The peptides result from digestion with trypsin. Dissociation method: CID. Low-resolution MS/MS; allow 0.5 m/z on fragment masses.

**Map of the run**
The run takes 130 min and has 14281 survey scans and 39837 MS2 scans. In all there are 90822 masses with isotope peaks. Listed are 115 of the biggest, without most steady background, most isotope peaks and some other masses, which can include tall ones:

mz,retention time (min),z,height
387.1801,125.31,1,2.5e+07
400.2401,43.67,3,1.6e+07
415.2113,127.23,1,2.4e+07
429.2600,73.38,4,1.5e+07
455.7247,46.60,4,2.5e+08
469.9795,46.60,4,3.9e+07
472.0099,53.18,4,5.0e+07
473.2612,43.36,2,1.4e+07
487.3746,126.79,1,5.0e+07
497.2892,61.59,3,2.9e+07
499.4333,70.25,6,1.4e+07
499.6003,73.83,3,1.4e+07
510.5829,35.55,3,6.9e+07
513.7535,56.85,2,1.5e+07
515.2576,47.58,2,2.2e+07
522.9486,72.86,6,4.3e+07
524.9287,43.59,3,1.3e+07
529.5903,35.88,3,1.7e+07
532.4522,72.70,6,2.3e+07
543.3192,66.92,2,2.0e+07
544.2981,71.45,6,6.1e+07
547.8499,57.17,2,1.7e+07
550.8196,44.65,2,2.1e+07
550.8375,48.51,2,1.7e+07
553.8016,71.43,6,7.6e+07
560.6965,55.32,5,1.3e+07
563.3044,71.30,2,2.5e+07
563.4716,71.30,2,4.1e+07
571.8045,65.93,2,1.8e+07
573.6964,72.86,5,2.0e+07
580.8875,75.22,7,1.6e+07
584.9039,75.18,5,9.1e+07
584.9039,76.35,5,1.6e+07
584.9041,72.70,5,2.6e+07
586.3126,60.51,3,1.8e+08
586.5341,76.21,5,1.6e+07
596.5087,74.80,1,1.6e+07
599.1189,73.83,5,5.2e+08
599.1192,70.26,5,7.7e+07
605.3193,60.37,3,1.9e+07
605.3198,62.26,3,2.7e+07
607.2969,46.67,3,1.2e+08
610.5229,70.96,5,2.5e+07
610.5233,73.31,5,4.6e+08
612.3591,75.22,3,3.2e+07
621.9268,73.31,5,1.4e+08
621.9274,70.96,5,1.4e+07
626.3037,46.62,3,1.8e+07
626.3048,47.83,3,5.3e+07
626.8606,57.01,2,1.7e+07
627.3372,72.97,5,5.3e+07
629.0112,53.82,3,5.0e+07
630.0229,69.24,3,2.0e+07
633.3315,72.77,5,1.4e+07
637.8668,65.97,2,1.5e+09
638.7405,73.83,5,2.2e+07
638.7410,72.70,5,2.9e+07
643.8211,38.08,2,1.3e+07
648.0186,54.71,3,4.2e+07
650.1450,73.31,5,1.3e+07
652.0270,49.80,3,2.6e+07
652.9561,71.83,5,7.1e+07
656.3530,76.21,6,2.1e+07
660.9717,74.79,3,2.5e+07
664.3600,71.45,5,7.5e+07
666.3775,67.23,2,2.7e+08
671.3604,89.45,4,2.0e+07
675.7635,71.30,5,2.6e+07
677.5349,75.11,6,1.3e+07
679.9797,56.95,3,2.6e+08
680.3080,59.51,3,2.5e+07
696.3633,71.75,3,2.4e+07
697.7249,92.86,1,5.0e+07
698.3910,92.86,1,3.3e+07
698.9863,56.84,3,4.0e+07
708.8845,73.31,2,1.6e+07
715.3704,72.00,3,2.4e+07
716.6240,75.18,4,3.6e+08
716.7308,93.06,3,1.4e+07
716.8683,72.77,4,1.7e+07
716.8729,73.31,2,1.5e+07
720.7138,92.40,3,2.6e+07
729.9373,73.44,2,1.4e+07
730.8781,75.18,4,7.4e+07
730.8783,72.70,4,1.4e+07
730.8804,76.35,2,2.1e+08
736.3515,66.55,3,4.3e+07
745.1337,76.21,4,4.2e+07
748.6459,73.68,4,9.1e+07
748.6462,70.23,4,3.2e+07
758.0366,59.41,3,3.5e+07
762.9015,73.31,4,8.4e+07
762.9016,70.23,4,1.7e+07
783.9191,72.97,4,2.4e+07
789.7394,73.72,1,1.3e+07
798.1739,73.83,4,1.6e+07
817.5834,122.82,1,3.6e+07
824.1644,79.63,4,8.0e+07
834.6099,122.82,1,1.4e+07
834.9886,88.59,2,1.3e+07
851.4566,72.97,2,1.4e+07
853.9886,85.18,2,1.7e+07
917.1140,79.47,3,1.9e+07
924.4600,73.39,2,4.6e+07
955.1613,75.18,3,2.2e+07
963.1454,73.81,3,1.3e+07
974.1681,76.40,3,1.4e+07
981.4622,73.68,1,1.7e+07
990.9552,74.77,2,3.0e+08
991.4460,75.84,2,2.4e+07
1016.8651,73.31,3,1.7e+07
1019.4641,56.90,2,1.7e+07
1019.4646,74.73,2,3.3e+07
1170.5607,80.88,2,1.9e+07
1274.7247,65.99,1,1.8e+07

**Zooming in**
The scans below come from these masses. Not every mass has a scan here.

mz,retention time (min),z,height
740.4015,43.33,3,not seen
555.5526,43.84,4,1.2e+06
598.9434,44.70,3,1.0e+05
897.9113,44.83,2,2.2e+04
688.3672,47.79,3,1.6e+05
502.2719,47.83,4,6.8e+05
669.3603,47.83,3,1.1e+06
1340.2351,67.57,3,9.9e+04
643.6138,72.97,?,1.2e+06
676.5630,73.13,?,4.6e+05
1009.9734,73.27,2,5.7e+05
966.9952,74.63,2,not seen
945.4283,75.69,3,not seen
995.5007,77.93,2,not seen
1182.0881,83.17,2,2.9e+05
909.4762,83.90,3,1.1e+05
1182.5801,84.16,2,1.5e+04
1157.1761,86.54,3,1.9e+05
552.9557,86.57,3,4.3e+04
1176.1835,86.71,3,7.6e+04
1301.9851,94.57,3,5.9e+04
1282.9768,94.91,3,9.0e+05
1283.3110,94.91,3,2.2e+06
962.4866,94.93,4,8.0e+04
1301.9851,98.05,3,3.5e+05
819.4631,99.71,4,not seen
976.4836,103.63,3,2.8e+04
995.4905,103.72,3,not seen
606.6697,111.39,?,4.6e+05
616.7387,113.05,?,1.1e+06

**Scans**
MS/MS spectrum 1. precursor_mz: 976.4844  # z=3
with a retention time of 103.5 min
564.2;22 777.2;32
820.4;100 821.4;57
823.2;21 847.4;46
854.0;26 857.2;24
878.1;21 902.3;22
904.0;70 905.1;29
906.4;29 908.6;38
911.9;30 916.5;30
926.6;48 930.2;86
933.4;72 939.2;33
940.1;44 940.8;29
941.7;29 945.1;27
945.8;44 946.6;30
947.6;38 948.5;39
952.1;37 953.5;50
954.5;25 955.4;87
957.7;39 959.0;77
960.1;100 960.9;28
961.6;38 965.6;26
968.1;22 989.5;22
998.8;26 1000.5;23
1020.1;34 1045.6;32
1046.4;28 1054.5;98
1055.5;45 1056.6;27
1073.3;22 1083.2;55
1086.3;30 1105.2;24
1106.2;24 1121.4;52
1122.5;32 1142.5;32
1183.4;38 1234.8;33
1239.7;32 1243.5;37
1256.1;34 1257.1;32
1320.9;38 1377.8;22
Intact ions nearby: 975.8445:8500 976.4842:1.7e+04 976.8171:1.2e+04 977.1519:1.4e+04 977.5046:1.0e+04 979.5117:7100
Best hit: AC[+57.0215]HILEC[+57.0215]PEGLAQDVISTIGQAFELR
Certainty: fairly confident, 90%
Fragment assignments: y(7) = 820.4, b(19)²⁺ = 1054.5, y(8) = 933.4, b(16)²⁺ = 904.0, y(7) M+1 = 821.4, b(20)²⁺ = 1083.2, y(10) = 1121.4, b(15)²⁺ = 847.4, b(24)²⁺ = 1320.9, b(17)²⁺ = 947.6, b(23)²⁺ = 1256.1, y(11) = 1234.8, y(10) M+1 = 1122.5, y(8)-NH3 = 916.5, y(4) = 564.2

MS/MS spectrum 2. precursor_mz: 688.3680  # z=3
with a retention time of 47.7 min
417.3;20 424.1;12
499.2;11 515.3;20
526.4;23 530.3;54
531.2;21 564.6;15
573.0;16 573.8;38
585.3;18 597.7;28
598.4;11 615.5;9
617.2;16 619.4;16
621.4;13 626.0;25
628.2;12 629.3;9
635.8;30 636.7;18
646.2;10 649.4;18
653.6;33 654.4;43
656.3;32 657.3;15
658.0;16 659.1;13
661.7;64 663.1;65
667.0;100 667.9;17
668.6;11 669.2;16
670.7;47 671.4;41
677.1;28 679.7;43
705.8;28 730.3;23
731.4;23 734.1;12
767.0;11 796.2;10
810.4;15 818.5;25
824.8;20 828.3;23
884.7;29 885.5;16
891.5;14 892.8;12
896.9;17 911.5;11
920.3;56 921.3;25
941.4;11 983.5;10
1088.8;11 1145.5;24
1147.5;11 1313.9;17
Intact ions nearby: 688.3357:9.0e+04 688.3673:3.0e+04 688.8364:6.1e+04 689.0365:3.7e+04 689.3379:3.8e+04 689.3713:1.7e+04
Best hit: no reliable match

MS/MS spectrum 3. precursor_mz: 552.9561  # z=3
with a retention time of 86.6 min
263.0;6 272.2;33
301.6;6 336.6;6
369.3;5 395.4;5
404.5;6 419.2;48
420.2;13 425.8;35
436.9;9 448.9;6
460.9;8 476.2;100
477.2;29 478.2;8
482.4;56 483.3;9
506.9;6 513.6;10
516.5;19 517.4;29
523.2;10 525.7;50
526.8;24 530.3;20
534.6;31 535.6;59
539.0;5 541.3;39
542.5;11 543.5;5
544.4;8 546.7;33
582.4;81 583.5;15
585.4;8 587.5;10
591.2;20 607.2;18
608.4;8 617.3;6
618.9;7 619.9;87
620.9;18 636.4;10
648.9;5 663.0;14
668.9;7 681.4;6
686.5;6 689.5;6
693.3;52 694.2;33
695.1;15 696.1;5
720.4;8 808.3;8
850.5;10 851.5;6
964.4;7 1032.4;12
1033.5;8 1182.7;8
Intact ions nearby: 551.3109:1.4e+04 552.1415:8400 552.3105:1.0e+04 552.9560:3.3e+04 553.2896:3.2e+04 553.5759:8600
Best hit: [+57.0215]-HGSALDVLLSMGFPR
Certainty: tentative, 55%
Next best: H[+57.0215]GSALDVLLSMGFPR - doubtful, 15%
These differ only in where the modification sits.
Fragment assignments for the leading candidate: y(4) = 476.2, b(12)²⁺ = 619.9, b(11)-H2O²⁺ = 582.4, b(9)²⁺ = 482.4, b(13)²⁺ = 693.3, b(10)²⁺ = 525.7, y(3) = 419.2, b(8)²⁺ = 425.8, y(2) = 272.2, y(6) = 694.2, y(4) M+1 = 477.2, b(11)²⁺ = 591.2, y(5) = 607.2, y(6) M+1 = 695.1, y(3) M+1 = 420.2, b(8) = 850.5, b(5) = 523.2, y(8)²⁺ = 460.9, b(8) M+1 = 851.5, b(7)²⁺ = 369.3

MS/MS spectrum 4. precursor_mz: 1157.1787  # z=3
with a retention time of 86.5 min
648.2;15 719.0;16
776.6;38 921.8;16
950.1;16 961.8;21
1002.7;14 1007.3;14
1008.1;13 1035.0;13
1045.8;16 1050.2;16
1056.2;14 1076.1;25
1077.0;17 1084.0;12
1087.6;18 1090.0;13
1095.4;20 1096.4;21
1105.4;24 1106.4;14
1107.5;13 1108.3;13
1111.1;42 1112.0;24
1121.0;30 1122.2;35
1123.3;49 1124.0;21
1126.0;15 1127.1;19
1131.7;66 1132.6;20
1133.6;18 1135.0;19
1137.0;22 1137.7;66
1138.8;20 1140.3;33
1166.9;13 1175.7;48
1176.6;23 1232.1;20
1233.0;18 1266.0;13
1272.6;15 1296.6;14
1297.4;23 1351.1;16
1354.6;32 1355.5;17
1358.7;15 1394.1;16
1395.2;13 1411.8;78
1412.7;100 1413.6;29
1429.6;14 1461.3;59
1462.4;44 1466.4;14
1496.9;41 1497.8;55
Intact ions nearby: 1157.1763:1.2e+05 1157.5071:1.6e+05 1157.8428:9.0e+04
Best hit: ADYQAVDDEIEANIEEIDANEEDIDDGFRR
Certainty: fairly confident, 90%
Fragment assignments: y(24)²⁺ = 1411.8, y(25)²⁺ = 1461.3, y(20)²⁺ = 1175.7, y(19)²⁺ = 1111.1, y(26)²⁺ or b(27)²⁺ = 1496.9, y(13)²⁺ = 776.6, y(9) = 1122.2, y(16)²⁺ = 961.8, y(21)²⁺ = 1232.1, y(28)³⁺ = 1095.4, y(12)²⁺ = 719.0, b(6) = 648.2, b(9) = 1007.3, y(22)²⁺ or b(23)²⁺ = 1296.6

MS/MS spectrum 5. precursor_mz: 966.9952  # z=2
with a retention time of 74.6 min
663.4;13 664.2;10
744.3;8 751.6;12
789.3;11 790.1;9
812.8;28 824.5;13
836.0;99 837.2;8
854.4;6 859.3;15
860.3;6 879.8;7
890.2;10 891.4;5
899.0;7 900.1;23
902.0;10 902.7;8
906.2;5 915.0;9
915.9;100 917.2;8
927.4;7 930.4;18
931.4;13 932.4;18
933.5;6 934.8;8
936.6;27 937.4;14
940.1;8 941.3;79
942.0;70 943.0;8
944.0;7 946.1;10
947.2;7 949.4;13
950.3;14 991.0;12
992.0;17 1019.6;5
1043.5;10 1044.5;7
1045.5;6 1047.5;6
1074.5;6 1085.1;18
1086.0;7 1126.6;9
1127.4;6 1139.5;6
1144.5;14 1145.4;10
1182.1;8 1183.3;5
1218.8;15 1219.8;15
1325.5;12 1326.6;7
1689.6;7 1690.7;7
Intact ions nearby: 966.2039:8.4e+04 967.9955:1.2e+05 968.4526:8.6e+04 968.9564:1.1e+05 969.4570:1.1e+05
Best hit: FLDGNELTLADC[+57.0215]NLLPK
Certainty: fairly confident, 90%
Fragment assignments: y(8) = 930.4, y(7) = 859.3, y(10) = 1144.5, y(8) M+1 = 931.4, b(7) = 789.3, y(9) = 1043.5, b(8) = 890.2, y(10) M+1 = 1145.4, y(6) = 744.3, b(15) = 1689.6, b(15) M+1 = 1690.7, y(9) M+1 = 1044.5, b(10) = 1074.5, y(7) M+1 = 860.3, b(8) M+1 = 891.4

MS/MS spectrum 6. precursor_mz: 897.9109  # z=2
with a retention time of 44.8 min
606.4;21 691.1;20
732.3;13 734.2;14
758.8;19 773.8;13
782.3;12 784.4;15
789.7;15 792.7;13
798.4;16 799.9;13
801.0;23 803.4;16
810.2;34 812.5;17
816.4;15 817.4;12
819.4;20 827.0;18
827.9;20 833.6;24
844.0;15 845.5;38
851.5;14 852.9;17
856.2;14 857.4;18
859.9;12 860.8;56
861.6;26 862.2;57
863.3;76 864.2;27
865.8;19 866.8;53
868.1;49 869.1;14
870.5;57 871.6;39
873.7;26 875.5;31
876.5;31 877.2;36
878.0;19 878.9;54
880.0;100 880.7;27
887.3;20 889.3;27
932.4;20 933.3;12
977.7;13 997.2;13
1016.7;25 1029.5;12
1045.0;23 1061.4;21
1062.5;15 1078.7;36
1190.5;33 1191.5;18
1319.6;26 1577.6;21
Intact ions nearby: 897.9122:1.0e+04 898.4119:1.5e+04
Best hit: [+57.0215]-NSFREQLEEEEEAK
Certainty: leaning, 70%
Fragment assignments: y(7) = 863.3, b(9) = 1190.5, y(7) M+1 = 864.2, b(10) = 1319.6, b(12) = 1577.6, b(8) = 1061.4, b(7) = 932.4, b(5) = 691.1, b(6) = 819.4, b(9) M+1 = 1191.5, y(13)²⁺ = 812.5, b(8) M+1 = 1062.5, y(6) = 734.2, b(7) M+1 = 933.3

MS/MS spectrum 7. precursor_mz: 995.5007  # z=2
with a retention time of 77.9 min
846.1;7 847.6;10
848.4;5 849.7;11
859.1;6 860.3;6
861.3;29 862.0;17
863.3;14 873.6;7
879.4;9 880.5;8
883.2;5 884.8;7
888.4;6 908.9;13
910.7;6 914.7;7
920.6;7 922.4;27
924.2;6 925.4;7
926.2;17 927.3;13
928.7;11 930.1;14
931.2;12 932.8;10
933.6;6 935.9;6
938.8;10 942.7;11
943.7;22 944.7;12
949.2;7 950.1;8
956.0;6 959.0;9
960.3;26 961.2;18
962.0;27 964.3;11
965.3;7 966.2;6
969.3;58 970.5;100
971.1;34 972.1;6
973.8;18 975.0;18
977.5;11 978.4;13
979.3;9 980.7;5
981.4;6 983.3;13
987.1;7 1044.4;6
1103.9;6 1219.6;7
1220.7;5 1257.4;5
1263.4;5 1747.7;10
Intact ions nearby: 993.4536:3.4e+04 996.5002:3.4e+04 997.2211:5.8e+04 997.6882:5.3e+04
Best hit: [+57.0215]-FLDGNELTLADC[+57.0215]NLLPK
Certainty: doubtful, 35%
Fragment assignments: nothing assigned

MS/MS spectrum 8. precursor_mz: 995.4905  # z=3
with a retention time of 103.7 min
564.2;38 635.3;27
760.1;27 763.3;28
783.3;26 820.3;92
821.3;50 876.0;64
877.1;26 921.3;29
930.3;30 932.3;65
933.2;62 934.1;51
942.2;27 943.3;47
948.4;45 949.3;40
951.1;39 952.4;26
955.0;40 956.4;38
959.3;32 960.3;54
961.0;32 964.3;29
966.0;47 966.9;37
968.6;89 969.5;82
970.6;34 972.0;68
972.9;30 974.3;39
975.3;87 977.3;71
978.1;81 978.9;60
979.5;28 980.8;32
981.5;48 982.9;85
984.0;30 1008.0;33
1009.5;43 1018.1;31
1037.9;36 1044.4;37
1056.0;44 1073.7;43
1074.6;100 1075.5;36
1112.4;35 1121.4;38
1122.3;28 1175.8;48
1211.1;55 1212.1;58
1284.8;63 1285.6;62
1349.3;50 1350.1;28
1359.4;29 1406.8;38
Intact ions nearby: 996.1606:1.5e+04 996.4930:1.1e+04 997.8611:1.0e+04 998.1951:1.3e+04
Best hit: [+57.0215]-AC[+57.0215]HILEC[+57.0215]PEGLAQDVISTIGQAFELR
Certainty: doubtful, 20%
Next best: AC[+57.0215]H[+57.0215]ILEC[+57.0215]PEGLAQDVISTIGQAFELR - doubtful, 5%
These differ only in where the modification sits.
Fragment assignments for the leading candidate: y(7) = 820.3, b(15)²⁺ = 876.0, b(23)²⁺ = 1284.8, b(22)²⁺ = 1211.1, y(7) M+1 = 821.3, b(21)²⁺ = 1175.8, y(18)²⁺ = 974.3, y(10) = 1121.4, y(4) = 564.2, y(10) M+1 = 1122.3, y(6) or b(6)-H2O = 763.3, y(5) = 635.3, b(13)-H2O²⁺ = 760.1

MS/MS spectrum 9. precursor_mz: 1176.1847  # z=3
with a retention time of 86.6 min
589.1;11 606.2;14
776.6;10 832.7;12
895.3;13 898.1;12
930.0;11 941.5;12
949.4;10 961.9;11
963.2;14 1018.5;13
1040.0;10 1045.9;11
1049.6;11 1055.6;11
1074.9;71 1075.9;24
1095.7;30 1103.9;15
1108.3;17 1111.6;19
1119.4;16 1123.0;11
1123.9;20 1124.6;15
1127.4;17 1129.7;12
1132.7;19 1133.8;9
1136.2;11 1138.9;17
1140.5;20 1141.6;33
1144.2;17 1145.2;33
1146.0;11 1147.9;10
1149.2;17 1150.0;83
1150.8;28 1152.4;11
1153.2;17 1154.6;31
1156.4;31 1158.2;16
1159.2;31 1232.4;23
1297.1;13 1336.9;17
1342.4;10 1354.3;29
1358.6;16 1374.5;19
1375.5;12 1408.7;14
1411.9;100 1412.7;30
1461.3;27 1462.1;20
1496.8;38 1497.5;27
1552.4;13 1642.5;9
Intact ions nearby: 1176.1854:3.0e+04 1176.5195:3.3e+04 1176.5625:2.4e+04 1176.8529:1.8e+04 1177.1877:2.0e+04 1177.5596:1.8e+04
Best hit: [+57.0215]-ADYQAVDDEIEANIEEIDANEEDIDDGFRR
Certainty: doubtful, 30%
Next best: AD[+57.0215]YQAVDDEIEANIEEIDANEEDIDDGFRR - doubtful, 5%
These differ only in where the modification sits.
Fragment assignments for the leading candidate: y(24)²⁺ = 1411.9, y(26)²⁺ or b(26)²⁺ = 1496.8, y(23)²⁺ = 1354.3, y(25)²⁺ = 1461.3, y(21)²⁺ = 1232.4, b(5) = 606.2, y(17)²⁺ = 1018.5, y(22)²⁺ = 1297.1, b(20)-H2O²⁺ = 1129.7, b(18)²⁺ = 1045.9, y(16)²⁺ = 961.9, y(13)²⁺ = 776.6, y(28)²⁺ = 1642.5

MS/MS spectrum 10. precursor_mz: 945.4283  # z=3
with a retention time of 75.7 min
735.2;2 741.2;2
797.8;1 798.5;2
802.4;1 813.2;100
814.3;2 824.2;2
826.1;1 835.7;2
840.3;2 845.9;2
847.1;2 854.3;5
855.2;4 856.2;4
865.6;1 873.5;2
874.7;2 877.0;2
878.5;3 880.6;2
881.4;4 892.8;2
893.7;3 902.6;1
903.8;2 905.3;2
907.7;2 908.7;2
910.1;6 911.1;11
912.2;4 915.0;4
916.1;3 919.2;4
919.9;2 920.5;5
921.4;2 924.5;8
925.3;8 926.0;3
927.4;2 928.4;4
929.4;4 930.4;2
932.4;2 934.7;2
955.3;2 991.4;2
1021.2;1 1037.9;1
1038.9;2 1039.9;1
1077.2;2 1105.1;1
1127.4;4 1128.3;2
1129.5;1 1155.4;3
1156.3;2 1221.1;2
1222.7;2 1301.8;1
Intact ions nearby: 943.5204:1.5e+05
Best hit: [+57.0215]-GYHANFC[+57.0215]LGPC[+57.0215]PYIWSLDTQYSK
Certainty: doubtful, 25%
Next best: GYH[+57.0215]ANFC[+57.0215]LGPC[+57.0215]PYIWSLDTQYSK - doubtful, 5%
These differ only in where the modification sits.
Fragment assignments for the leading candidate: y(8)-NH3 = 924.5

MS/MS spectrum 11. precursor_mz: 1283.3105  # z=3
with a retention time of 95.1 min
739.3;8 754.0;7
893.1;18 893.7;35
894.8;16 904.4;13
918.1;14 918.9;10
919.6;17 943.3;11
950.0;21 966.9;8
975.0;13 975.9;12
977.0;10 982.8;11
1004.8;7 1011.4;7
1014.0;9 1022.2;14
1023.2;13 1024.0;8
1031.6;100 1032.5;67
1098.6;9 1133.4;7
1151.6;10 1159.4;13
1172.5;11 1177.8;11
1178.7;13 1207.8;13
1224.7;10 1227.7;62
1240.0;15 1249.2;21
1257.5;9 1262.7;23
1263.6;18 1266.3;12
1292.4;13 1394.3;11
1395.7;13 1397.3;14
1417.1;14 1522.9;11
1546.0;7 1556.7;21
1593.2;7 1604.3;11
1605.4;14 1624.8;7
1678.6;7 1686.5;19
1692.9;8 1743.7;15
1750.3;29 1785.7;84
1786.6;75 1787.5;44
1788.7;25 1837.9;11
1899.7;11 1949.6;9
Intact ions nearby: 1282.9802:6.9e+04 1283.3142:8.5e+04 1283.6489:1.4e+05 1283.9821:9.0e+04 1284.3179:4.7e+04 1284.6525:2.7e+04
Best hit: HLEEPLSLQELDTSSGVLLPFFDPDTNIVYLC[+57.0215]GK isolated at M+1
Certainty: leaning, 80%
Next best: HLEEPLSLQELDTSSGVLLPFFDPDTN[+0.9840]IVYLC[+57.0215]GK - doubtful, 5%
Fragment assignments for the leading candidate: b(19)²⁺ = 1031.6, y(15) = 1785.7, y(15) M+1 = 1786.6, y(15)²⁺ = 893.7, y(11)-NH3 = 1262.7, y(16)²⁺ = 950.0, y(11)-NH3 M+1 = 1263.6, b(8) = 919.6, b(18)²⁺ = 975.0, b(29)²⁺ = 1604.3, y(6) = 739.3, b(28)-H2O²⁺ = 1546.0

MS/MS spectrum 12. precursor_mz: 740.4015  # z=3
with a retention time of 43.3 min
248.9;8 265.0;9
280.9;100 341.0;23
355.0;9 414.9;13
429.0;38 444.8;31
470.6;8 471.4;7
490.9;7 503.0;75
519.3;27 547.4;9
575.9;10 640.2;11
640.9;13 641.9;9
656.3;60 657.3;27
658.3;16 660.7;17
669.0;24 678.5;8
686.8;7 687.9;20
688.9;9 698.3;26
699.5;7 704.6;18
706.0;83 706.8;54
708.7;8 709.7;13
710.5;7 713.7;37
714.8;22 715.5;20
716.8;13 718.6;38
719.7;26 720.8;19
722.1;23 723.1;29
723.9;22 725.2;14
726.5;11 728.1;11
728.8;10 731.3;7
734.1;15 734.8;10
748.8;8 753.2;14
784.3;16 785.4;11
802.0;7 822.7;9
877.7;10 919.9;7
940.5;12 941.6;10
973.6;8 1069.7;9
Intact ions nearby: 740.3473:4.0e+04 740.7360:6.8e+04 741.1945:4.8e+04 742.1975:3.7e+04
Best hit: no reliable match

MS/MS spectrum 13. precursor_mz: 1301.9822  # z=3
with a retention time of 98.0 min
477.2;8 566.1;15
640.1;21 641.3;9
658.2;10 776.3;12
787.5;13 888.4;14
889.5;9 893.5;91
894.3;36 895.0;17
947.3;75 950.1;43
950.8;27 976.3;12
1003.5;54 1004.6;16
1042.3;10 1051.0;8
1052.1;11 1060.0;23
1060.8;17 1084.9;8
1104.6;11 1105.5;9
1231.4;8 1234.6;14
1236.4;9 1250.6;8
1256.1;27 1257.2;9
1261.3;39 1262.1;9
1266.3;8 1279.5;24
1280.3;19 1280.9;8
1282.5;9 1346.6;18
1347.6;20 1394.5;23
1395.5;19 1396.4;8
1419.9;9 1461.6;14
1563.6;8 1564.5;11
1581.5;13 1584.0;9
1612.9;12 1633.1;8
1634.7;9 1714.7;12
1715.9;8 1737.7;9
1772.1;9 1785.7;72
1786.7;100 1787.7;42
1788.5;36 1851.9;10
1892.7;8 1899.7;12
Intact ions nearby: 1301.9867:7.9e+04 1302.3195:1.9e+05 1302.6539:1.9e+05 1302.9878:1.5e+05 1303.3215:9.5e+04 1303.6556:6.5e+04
Best hit: [+57.0215]-HLEEPLSLQELDTSSGVLLPFFDPDTNIVYLC[+57.0215]GK
Certainty: doubtful, 30%
Next best: H[+57.0215]LEEPLSLQELDTSSGVLLPFFDPDTNIVYLC[+57.0215]GK - doubtful, 5%
These differ only in where the modification sits.
Fragment assignments for the leading candidate: y(15)²⁺ = 893.5, b(17)²⁺ = 947.3, y(15) = 1785.7, b(18)²⁺ = 1003.5, y(16)²⁺ = 950.1, y(11) = 1279.5, b(19)²⁺ = 1060.0, y(12) = 1394.5, y(5) = 640.1, y(12) M+1 = 1395.5, y(11) M+1 = 1280.3, b(11) = 1346.6, b(4) = 566.1, b(12) = 1461.6, b(30)²⁺ = 1714.7, b(6) = 776.3, b(8) = 976.3, y(28)²⁺ = 1564.5, y(5) M+1 = 641.3, b(29)²⁺ = 1633.1, b(19)-H2O²⁺ = 1051.0, b(17) = 1892.7, y(4) = 477.2, y(19)²⁺ = 1084.9

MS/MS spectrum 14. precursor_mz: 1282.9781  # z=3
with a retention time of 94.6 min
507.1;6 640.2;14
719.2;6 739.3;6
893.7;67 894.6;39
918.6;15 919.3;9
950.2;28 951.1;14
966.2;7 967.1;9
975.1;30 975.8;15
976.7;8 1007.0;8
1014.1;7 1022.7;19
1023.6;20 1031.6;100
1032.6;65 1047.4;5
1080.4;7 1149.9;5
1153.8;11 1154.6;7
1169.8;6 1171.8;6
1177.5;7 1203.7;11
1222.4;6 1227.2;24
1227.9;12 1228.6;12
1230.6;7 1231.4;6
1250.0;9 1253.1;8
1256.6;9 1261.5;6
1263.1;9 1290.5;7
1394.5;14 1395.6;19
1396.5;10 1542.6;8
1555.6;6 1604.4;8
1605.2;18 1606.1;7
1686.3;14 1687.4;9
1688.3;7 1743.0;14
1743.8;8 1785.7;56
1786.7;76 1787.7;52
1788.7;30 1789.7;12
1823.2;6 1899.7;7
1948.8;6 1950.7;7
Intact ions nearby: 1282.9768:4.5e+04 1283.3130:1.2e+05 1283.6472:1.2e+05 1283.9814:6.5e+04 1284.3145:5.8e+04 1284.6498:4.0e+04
Best hit: HLEEPLSLQELDTSSGVLLPFFDPDTNIVYLC[+57.0215]GK
Certainty: fairly confident, 90%
Fragment assignments: b(19)²⁺ = 1031.6, y(15) M+1 = 1786.7, y(15)²⁺ = 893.7, y(15) = 1785.7, b(18)²⁺ = 975.1, y(16)²⁺ = 950.2, b(22)²⁺ = 1227.2, b(19)-H2O²⁺ = 1022.7, b(17)²⁺ = 918.6, y(12) = 1394.5, y(5) = 640.2, b(30)²⁺ = 1686.3, b(21)²⁺ = 1153.8, b(8) = 919.3, b(29)²⁺ = 1604.4, y(21)²⁺ = 1171.8, y(22)²⁺ = 1222.4, y(28)-H2O²⁺ = 1555.6, b(18) = 1948.8, y(6) = 739.3, b(6) = 719.2, b(9) = 1047.4

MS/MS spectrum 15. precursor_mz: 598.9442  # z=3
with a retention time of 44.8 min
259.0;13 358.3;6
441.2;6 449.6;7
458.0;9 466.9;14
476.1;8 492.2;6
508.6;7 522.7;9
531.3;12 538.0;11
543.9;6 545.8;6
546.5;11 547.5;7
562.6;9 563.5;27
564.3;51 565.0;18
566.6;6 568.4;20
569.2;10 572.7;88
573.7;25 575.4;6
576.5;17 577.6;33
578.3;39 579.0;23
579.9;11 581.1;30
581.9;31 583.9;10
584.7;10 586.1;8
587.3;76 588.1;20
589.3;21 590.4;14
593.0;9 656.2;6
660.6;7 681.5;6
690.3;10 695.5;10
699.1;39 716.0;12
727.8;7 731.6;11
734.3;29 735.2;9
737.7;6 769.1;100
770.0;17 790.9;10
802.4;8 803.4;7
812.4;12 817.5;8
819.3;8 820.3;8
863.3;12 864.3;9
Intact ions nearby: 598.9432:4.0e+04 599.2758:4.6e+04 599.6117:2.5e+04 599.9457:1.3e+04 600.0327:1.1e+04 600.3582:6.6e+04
Best hit: [+57.0215]-NSFREQLEEEEEAK
Certainty: fairly confident, 85%
Fragment assignments: y(12)²⁺ = 769.1, y(6) = 734.3, b(7)²⁺ = 466.9, b(2) = 259.0, b(8)²⁺ = 531.3, b(11)-H2O²⁺ = 716.0, y(13)²⁺ = 812.4, y(7) = 863.3, y(11)²⁺ = 695.5, precursor-H2O³⁺ = 593.0, y(6) M+1 = 735.2, b(6) = 819.3, y(4) = 476.1, b(6)-NH3 = 802.4, b(10)²⁺ = 660.6

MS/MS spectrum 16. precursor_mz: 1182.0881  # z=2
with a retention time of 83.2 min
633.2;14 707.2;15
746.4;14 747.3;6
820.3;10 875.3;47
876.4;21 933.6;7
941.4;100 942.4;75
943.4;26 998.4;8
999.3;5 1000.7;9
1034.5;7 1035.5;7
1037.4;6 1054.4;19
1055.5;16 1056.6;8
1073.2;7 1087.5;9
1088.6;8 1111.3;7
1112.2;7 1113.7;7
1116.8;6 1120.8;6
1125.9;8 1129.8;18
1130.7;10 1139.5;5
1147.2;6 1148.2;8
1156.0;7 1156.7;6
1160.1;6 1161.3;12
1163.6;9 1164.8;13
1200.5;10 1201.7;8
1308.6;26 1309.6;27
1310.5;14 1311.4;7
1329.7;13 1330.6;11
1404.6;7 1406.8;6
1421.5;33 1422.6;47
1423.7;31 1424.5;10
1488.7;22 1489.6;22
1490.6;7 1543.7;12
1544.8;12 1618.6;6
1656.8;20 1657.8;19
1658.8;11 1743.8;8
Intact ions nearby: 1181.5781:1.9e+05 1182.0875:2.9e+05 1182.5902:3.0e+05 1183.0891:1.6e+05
Best hit: FRTIDIEPDIETLLSQQSGNS
Certainty: confident, 99%
Fragment assignments: b(7) = 875.3, y(14) = 1488.7, y(14) M+1 = 1489.6, b(7) M+1 = 876.4, b(14) = 1656.8, b(14) M+1 = 1657.8, y(7) = 707.2, b(6) = 746.4, b(5) = 633.2, b(11) = 1329.7, b(13) M+1 = 1544.8, b(13) = 1543.7, b(11) M+1 = 1330.6, y(8) = 820.3, b(10) = 1200.5, b(9) = 1087.5, y(11) = 1163.6, b(10) M+1 = 1201.7, b(9) M+1 = 1088.6, b(15) = 1743.8, y(10) = 1034.5, b(6) M+1 = 747.3

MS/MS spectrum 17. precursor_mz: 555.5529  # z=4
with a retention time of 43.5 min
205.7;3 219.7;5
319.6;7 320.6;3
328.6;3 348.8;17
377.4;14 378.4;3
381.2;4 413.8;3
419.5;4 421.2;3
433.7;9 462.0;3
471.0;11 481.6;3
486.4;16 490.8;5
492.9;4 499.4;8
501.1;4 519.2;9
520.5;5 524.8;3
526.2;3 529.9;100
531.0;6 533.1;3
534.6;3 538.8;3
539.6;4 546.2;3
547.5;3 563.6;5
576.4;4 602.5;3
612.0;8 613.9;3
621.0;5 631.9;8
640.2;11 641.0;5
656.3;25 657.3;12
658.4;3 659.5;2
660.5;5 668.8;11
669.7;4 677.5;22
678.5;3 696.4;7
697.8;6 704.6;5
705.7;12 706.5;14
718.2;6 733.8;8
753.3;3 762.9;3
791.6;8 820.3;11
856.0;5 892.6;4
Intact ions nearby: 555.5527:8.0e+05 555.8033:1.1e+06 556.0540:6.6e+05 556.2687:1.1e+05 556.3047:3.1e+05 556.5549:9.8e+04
Best hit: no confident match

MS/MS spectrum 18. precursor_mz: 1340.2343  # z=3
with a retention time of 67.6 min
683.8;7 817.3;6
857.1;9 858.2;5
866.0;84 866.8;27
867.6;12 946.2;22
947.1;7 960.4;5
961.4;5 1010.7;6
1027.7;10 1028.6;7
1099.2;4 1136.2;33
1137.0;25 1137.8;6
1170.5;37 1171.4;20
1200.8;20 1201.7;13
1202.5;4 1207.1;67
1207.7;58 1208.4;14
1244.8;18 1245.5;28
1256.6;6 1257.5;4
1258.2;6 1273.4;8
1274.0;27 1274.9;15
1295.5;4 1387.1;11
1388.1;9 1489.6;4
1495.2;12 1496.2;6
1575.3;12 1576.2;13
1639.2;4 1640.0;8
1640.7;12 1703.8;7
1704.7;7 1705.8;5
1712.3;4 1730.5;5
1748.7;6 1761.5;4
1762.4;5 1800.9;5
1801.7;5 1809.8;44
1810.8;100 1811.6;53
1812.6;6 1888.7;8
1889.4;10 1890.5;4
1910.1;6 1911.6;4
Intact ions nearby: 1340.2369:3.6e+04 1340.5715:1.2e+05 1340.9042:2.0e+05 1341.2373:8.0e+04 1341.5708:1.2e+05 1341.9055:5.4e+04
Best hit: SLSLPDEEC[+57.0215]SEVC[+57.0215]LEGC[+57.0215]YC[+57.0215]PPGLYQDERGDC[+57.0215]VPK
Certainty: fairly confident, 90%
Fragment assignments: y(15)²⁺ = 866.0, y(30)³⁺ = 1207.1, y(30)²⁺ = 1809.8, y(16)²⁺ = 946.2, y(20)²⁺ = 1200.8, y(31)³⁺ = 1244.8, y(23)²⁺ = 1387.1, y(17)²⁺ = 1027.7, y(11)²⁺ = 683.8, y(28)²⁺ = 1703.8, b(15) = 1748.7, y(32)²⁺ = 1910.1, y(8) = 960.4, y(30)-H2O²⁺ = 1800.9, y(27)²⁺ = 1639.2, y(29)²⁺ = 1761.5

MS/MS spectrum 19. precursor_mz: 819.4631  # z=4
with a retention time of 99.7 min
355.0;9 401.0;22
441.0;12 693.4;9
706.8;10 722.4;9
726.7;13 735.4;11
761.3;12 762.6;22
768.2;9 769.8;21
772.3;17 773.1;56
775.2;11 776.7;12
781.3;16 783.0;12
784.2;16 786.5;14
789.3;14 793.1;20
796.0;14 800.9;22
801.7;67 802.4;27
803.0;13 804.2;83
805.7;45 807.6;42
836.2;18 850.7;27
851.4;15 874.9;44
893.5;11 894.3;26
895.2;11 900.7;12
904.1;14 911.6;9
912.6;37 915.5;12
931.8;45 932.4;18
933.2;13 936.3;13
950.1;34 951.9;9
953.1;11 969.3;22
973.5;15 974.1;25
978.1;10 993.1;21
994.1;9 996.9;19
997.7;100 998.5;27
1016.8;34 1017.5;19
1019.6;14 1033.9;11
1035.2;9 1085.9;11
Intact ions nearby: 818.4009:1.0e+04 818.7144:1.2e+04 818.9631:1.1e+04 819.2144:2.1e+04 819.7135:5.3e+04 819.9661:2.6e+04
Best hit: no peptide assigned

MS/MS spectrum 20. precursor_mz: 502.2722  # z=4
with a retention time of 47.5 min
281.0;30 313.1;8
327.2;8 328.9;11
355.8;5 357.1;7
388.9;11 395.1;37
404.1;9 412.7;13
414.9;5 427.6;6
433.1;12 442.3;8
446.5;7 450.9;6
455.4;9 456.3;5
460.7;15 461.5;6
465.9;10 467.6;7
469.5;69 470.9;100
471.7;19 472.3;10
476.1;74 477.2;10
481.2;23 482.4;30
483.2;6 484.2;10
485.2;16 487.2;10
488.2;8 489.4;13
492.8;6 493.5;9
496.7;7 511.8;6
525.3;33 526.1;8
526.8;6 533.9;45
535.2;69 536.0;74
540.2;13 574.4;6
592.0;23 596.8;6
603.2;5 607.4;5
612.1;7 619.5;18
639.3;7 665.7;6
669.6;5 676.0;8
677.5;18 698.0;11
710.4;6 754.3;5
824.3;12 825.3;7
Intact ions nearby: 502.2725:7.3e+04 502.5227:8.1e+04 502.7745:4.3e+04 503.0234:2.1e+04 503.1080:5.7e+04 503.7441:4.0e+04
Best hit: SHAEDLGNLEGVKPAVLTR
Certainty: confident, 99%
Fragment assignments: y(9)²⁺ = 470.9, y(10)²⁺ = 535.2, b(9)²⁺ = 469.5, b(10)²⁺ = 533.9, y(11)³⁺ = 395.1, y(11)²⁺ = 592.0, y(13)²⁺ = 677.5, b(8)²⁺ = 412.7, b(5) = 540.2, b(8) = 824.3, y(6)²⁺ = 328.9, y(8)²⁺ = 442.3, b(13)²⁺ = 676.0, b(8) M+1 = 825.3, b(7) = 710.4

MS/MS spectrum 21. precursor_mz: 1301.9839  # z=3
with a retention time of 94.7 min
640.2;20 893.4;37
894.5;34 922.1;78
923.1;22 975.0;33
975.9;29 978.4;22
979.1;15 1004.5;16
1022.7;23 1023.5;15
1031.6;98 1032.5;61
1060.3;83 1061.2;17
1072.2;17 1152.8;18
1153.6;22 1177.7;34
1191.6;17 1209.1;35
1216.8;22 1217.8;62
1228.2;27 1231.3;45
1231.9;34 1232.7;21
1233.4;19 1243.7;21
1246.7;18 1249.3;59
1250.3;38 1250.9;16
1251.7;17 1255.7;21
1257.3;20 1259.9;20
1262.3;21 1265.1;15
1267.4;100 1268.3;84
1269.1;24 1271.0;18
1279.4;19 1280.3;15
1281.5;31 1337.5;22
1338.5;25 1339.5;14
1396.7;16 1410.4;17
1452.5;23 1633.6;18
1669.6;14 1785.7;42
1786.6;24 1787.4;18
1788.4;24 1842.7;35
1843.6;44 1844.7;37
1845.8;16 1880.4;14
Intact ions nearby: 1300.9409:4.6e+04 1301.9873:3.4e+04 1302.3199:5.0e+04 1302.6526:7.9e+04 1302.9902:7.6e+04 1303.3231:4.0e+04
Best hit: [+57.0215]-HLEEPLSLQELDTSSGVLLPFFDPDTNIVYLC[+57.0215]GK
Certainty: doubtful, 30%
Fragment assignments: b(19)²⁺ = 1060.3, y(15) = 1785.7, y(15)²⁺ = 893.4, y(15) M+1 = 1786.6, b(22)²⁺ = 1255.7, y(5) = 640.2, y(11) or y(23)²⁺ = 1279.4, b(10) = 1233.4, b(22)-H2O²⁺ = 1246.7, b(25)-H2O²⁺ = 1410.4

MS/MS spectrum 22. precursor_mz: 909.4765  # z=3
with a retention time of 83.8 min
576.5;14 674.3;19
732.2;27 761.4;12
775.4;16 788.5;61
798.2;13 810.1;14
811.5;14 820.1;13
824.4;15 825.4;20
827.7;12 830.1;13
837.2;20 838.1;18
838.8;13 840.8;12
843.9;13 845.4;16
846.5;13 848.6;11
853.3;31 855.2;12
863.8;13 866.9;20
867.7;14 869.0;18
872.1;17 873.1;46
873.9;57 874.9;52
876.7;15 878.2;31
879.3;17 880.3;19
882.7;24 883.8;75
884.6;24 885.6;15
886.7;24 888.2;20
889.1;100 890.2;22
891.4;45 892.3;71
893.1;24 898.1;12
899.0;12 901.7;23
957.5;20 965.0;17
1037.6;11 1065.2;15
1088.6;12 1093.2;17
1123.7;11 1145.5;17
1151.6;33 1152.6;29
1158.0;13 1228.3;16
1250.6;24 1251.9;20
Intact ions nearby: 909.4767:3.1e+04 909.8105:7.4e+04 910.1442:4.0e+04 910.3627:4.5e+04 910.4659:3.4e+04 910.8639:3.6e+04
Best hit: KVADALANAAGHLDDLPGALSALSDLHA
Certainty: leaning, 65%
Fragment assignments: b(16)²⁺ = 788.5, y(17)²⁺ = 873.1, y(12) = 1151.6, y(12) M+1 = 1152.6, b(15)²⁺ = 732.2, b(26)²⁺ or y(26)²⁺ = 1250.6, y(18)²⁺ = 901.7, b(20)²⁺ = 957.5, b(17)²⁺ = 837.2, b(14)²⁺ = 674.3, b(23)²⁺ = 1093.2, y(22)²⁺ = 1065.2

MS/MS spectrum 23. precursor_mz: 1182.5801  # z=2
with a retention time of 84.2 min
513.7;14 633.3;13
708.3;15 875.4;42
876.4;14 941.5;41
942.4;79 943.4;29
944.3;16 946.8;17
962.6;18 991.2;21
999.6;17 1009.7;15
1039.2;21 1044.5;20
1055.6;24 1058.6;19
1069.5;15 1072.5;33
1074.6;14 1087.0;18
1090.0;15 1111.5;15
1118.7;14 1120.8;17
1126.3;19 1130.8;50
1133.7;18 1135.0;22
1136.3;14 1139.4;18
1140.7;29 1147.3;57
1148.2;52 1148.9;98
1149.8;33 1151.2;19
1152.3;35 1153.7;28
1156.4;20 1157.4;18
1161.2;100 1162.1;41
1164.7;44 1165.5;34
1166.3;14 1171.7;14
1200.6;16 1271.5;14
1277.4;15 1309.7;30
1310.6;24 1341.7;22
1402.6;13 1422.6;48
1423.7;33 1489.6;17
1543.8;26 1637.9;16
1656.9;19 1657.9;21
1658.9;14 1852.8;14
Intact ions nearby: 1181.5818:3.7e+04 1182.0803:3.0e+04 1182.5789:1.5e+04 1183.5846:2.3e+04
Best hit: FRTIDIEPDIETLLSQ[+0.9840]QSGNS
Certainty: doubtful, 30%
Next best: FRTIDIEPDIETLLSQQSGN[+0.9840]S - doubtful, 25%; FRTIDIEPDIETLLSQQ[+0.9840]SGNS - doubtful, 25%
These differ only in where the modification sits.
Fragment assignments for the leading candidate: y(11) = 1164.7, b(7) = 875.4, b(13) = 1543.8, b(14) M+1 = 1657.9, b(18)²⁺ = 1044.5, b(14) = 1656.9, y(14) = 1489.6, b(10) = 1200.6, b(9)-H2O = 1069.5, y(7) = 708.3, y(12) = 1277.4, b(7) M+1 = 876.4, b(5) = 633.3

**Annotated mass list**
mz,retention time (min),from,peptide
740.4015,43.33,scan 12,unknown
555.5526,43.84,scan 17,unknown
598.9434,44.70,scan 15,[+57.0215]-NSFREQLEEEEEAK
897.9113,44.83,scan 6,[+57.0215]-NSFREQLEEEEEAK (uncertain)
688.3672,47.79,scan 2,unknown
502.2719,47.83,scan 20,SHAEDLGNLEGVKPAVLTR
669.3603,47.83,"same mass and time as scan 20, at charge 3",SHAEDLGNLEGVKPAVLTR
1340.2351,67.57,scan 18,SLSLPDEEC[+57.0215]SEVC[+57.0215]LEGC[+57.0215]YC[+57.0215]PPGLYQDERGDC[+57.0215]VPK
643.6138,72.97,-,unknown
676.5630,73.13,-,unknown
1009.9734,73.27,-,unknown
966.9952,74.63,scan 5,FLDGNELTLADC[+57.0215]NLLPK
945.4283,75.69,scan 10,[+57.0215]-GYHANFC[+57.0215]LGPC[+57.0215]PYIWSLDTQYSK (only a guess)
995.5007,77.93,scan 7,[+57.0215]-FLDGNELTLADC[+57.0215]NLLPK (only a guess)
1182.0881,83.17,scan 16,FRTIDIEPDIETLLSQQSGNS
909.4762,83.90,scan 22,KVADALANAAGHLDDLPGALSALSDLHA (uncertain)
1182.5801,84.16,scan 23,FRTIDIEPDIETLLSQ[+0.9840]QSGNS (only a guess)
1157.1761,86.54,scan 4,ADYQAVDDEIEANIEEIDANEEDIDDGFRR
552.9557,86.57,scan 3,[+57.0215]-HGSALDVLLSMGFPR (uncertain)
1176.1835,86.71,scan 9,[+57.0215]-ADYQAVDDEIEANIEEIDANEEDIDDGFRR (only a guess)
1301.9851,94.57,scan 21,[+57.0215]-HLEEPLSLQELDTSSGVLLPFFDPDTNIVYLC[+57.0215]GK (only a guess)
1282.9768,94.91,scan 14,HLEEPLSLQELDTSSGVLLPFFDPDTNIVYLC[+57.0215]GK
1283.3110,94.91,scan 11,HLEEPLSLQELDTSSGVLLPFFDPDTNIVYLC[+57.0215]GK isolated at M+1 (modification uncertain)
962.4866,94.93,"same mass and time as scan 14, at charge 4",HLEEPLSLQELDTSSGVLLPFFDPDTNIVYLC[+57.0215]GK
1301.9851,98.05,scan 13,[+57.0215]-HLEEPLSLQELDTSSGVLLPFFDPDTNIVYLC[+57.0215]GK (only a guess)
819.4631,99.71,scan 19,unknown
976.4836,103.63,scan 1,AC[+57.0215]HILEC[+57.0215]PEGLAQDVISTIGQAFELR
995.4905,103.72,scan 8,[+57.0215]-AC[+57.0215]HILEC[+57.0215]PEGLAQDVISTIGQAFELR (only a guess)
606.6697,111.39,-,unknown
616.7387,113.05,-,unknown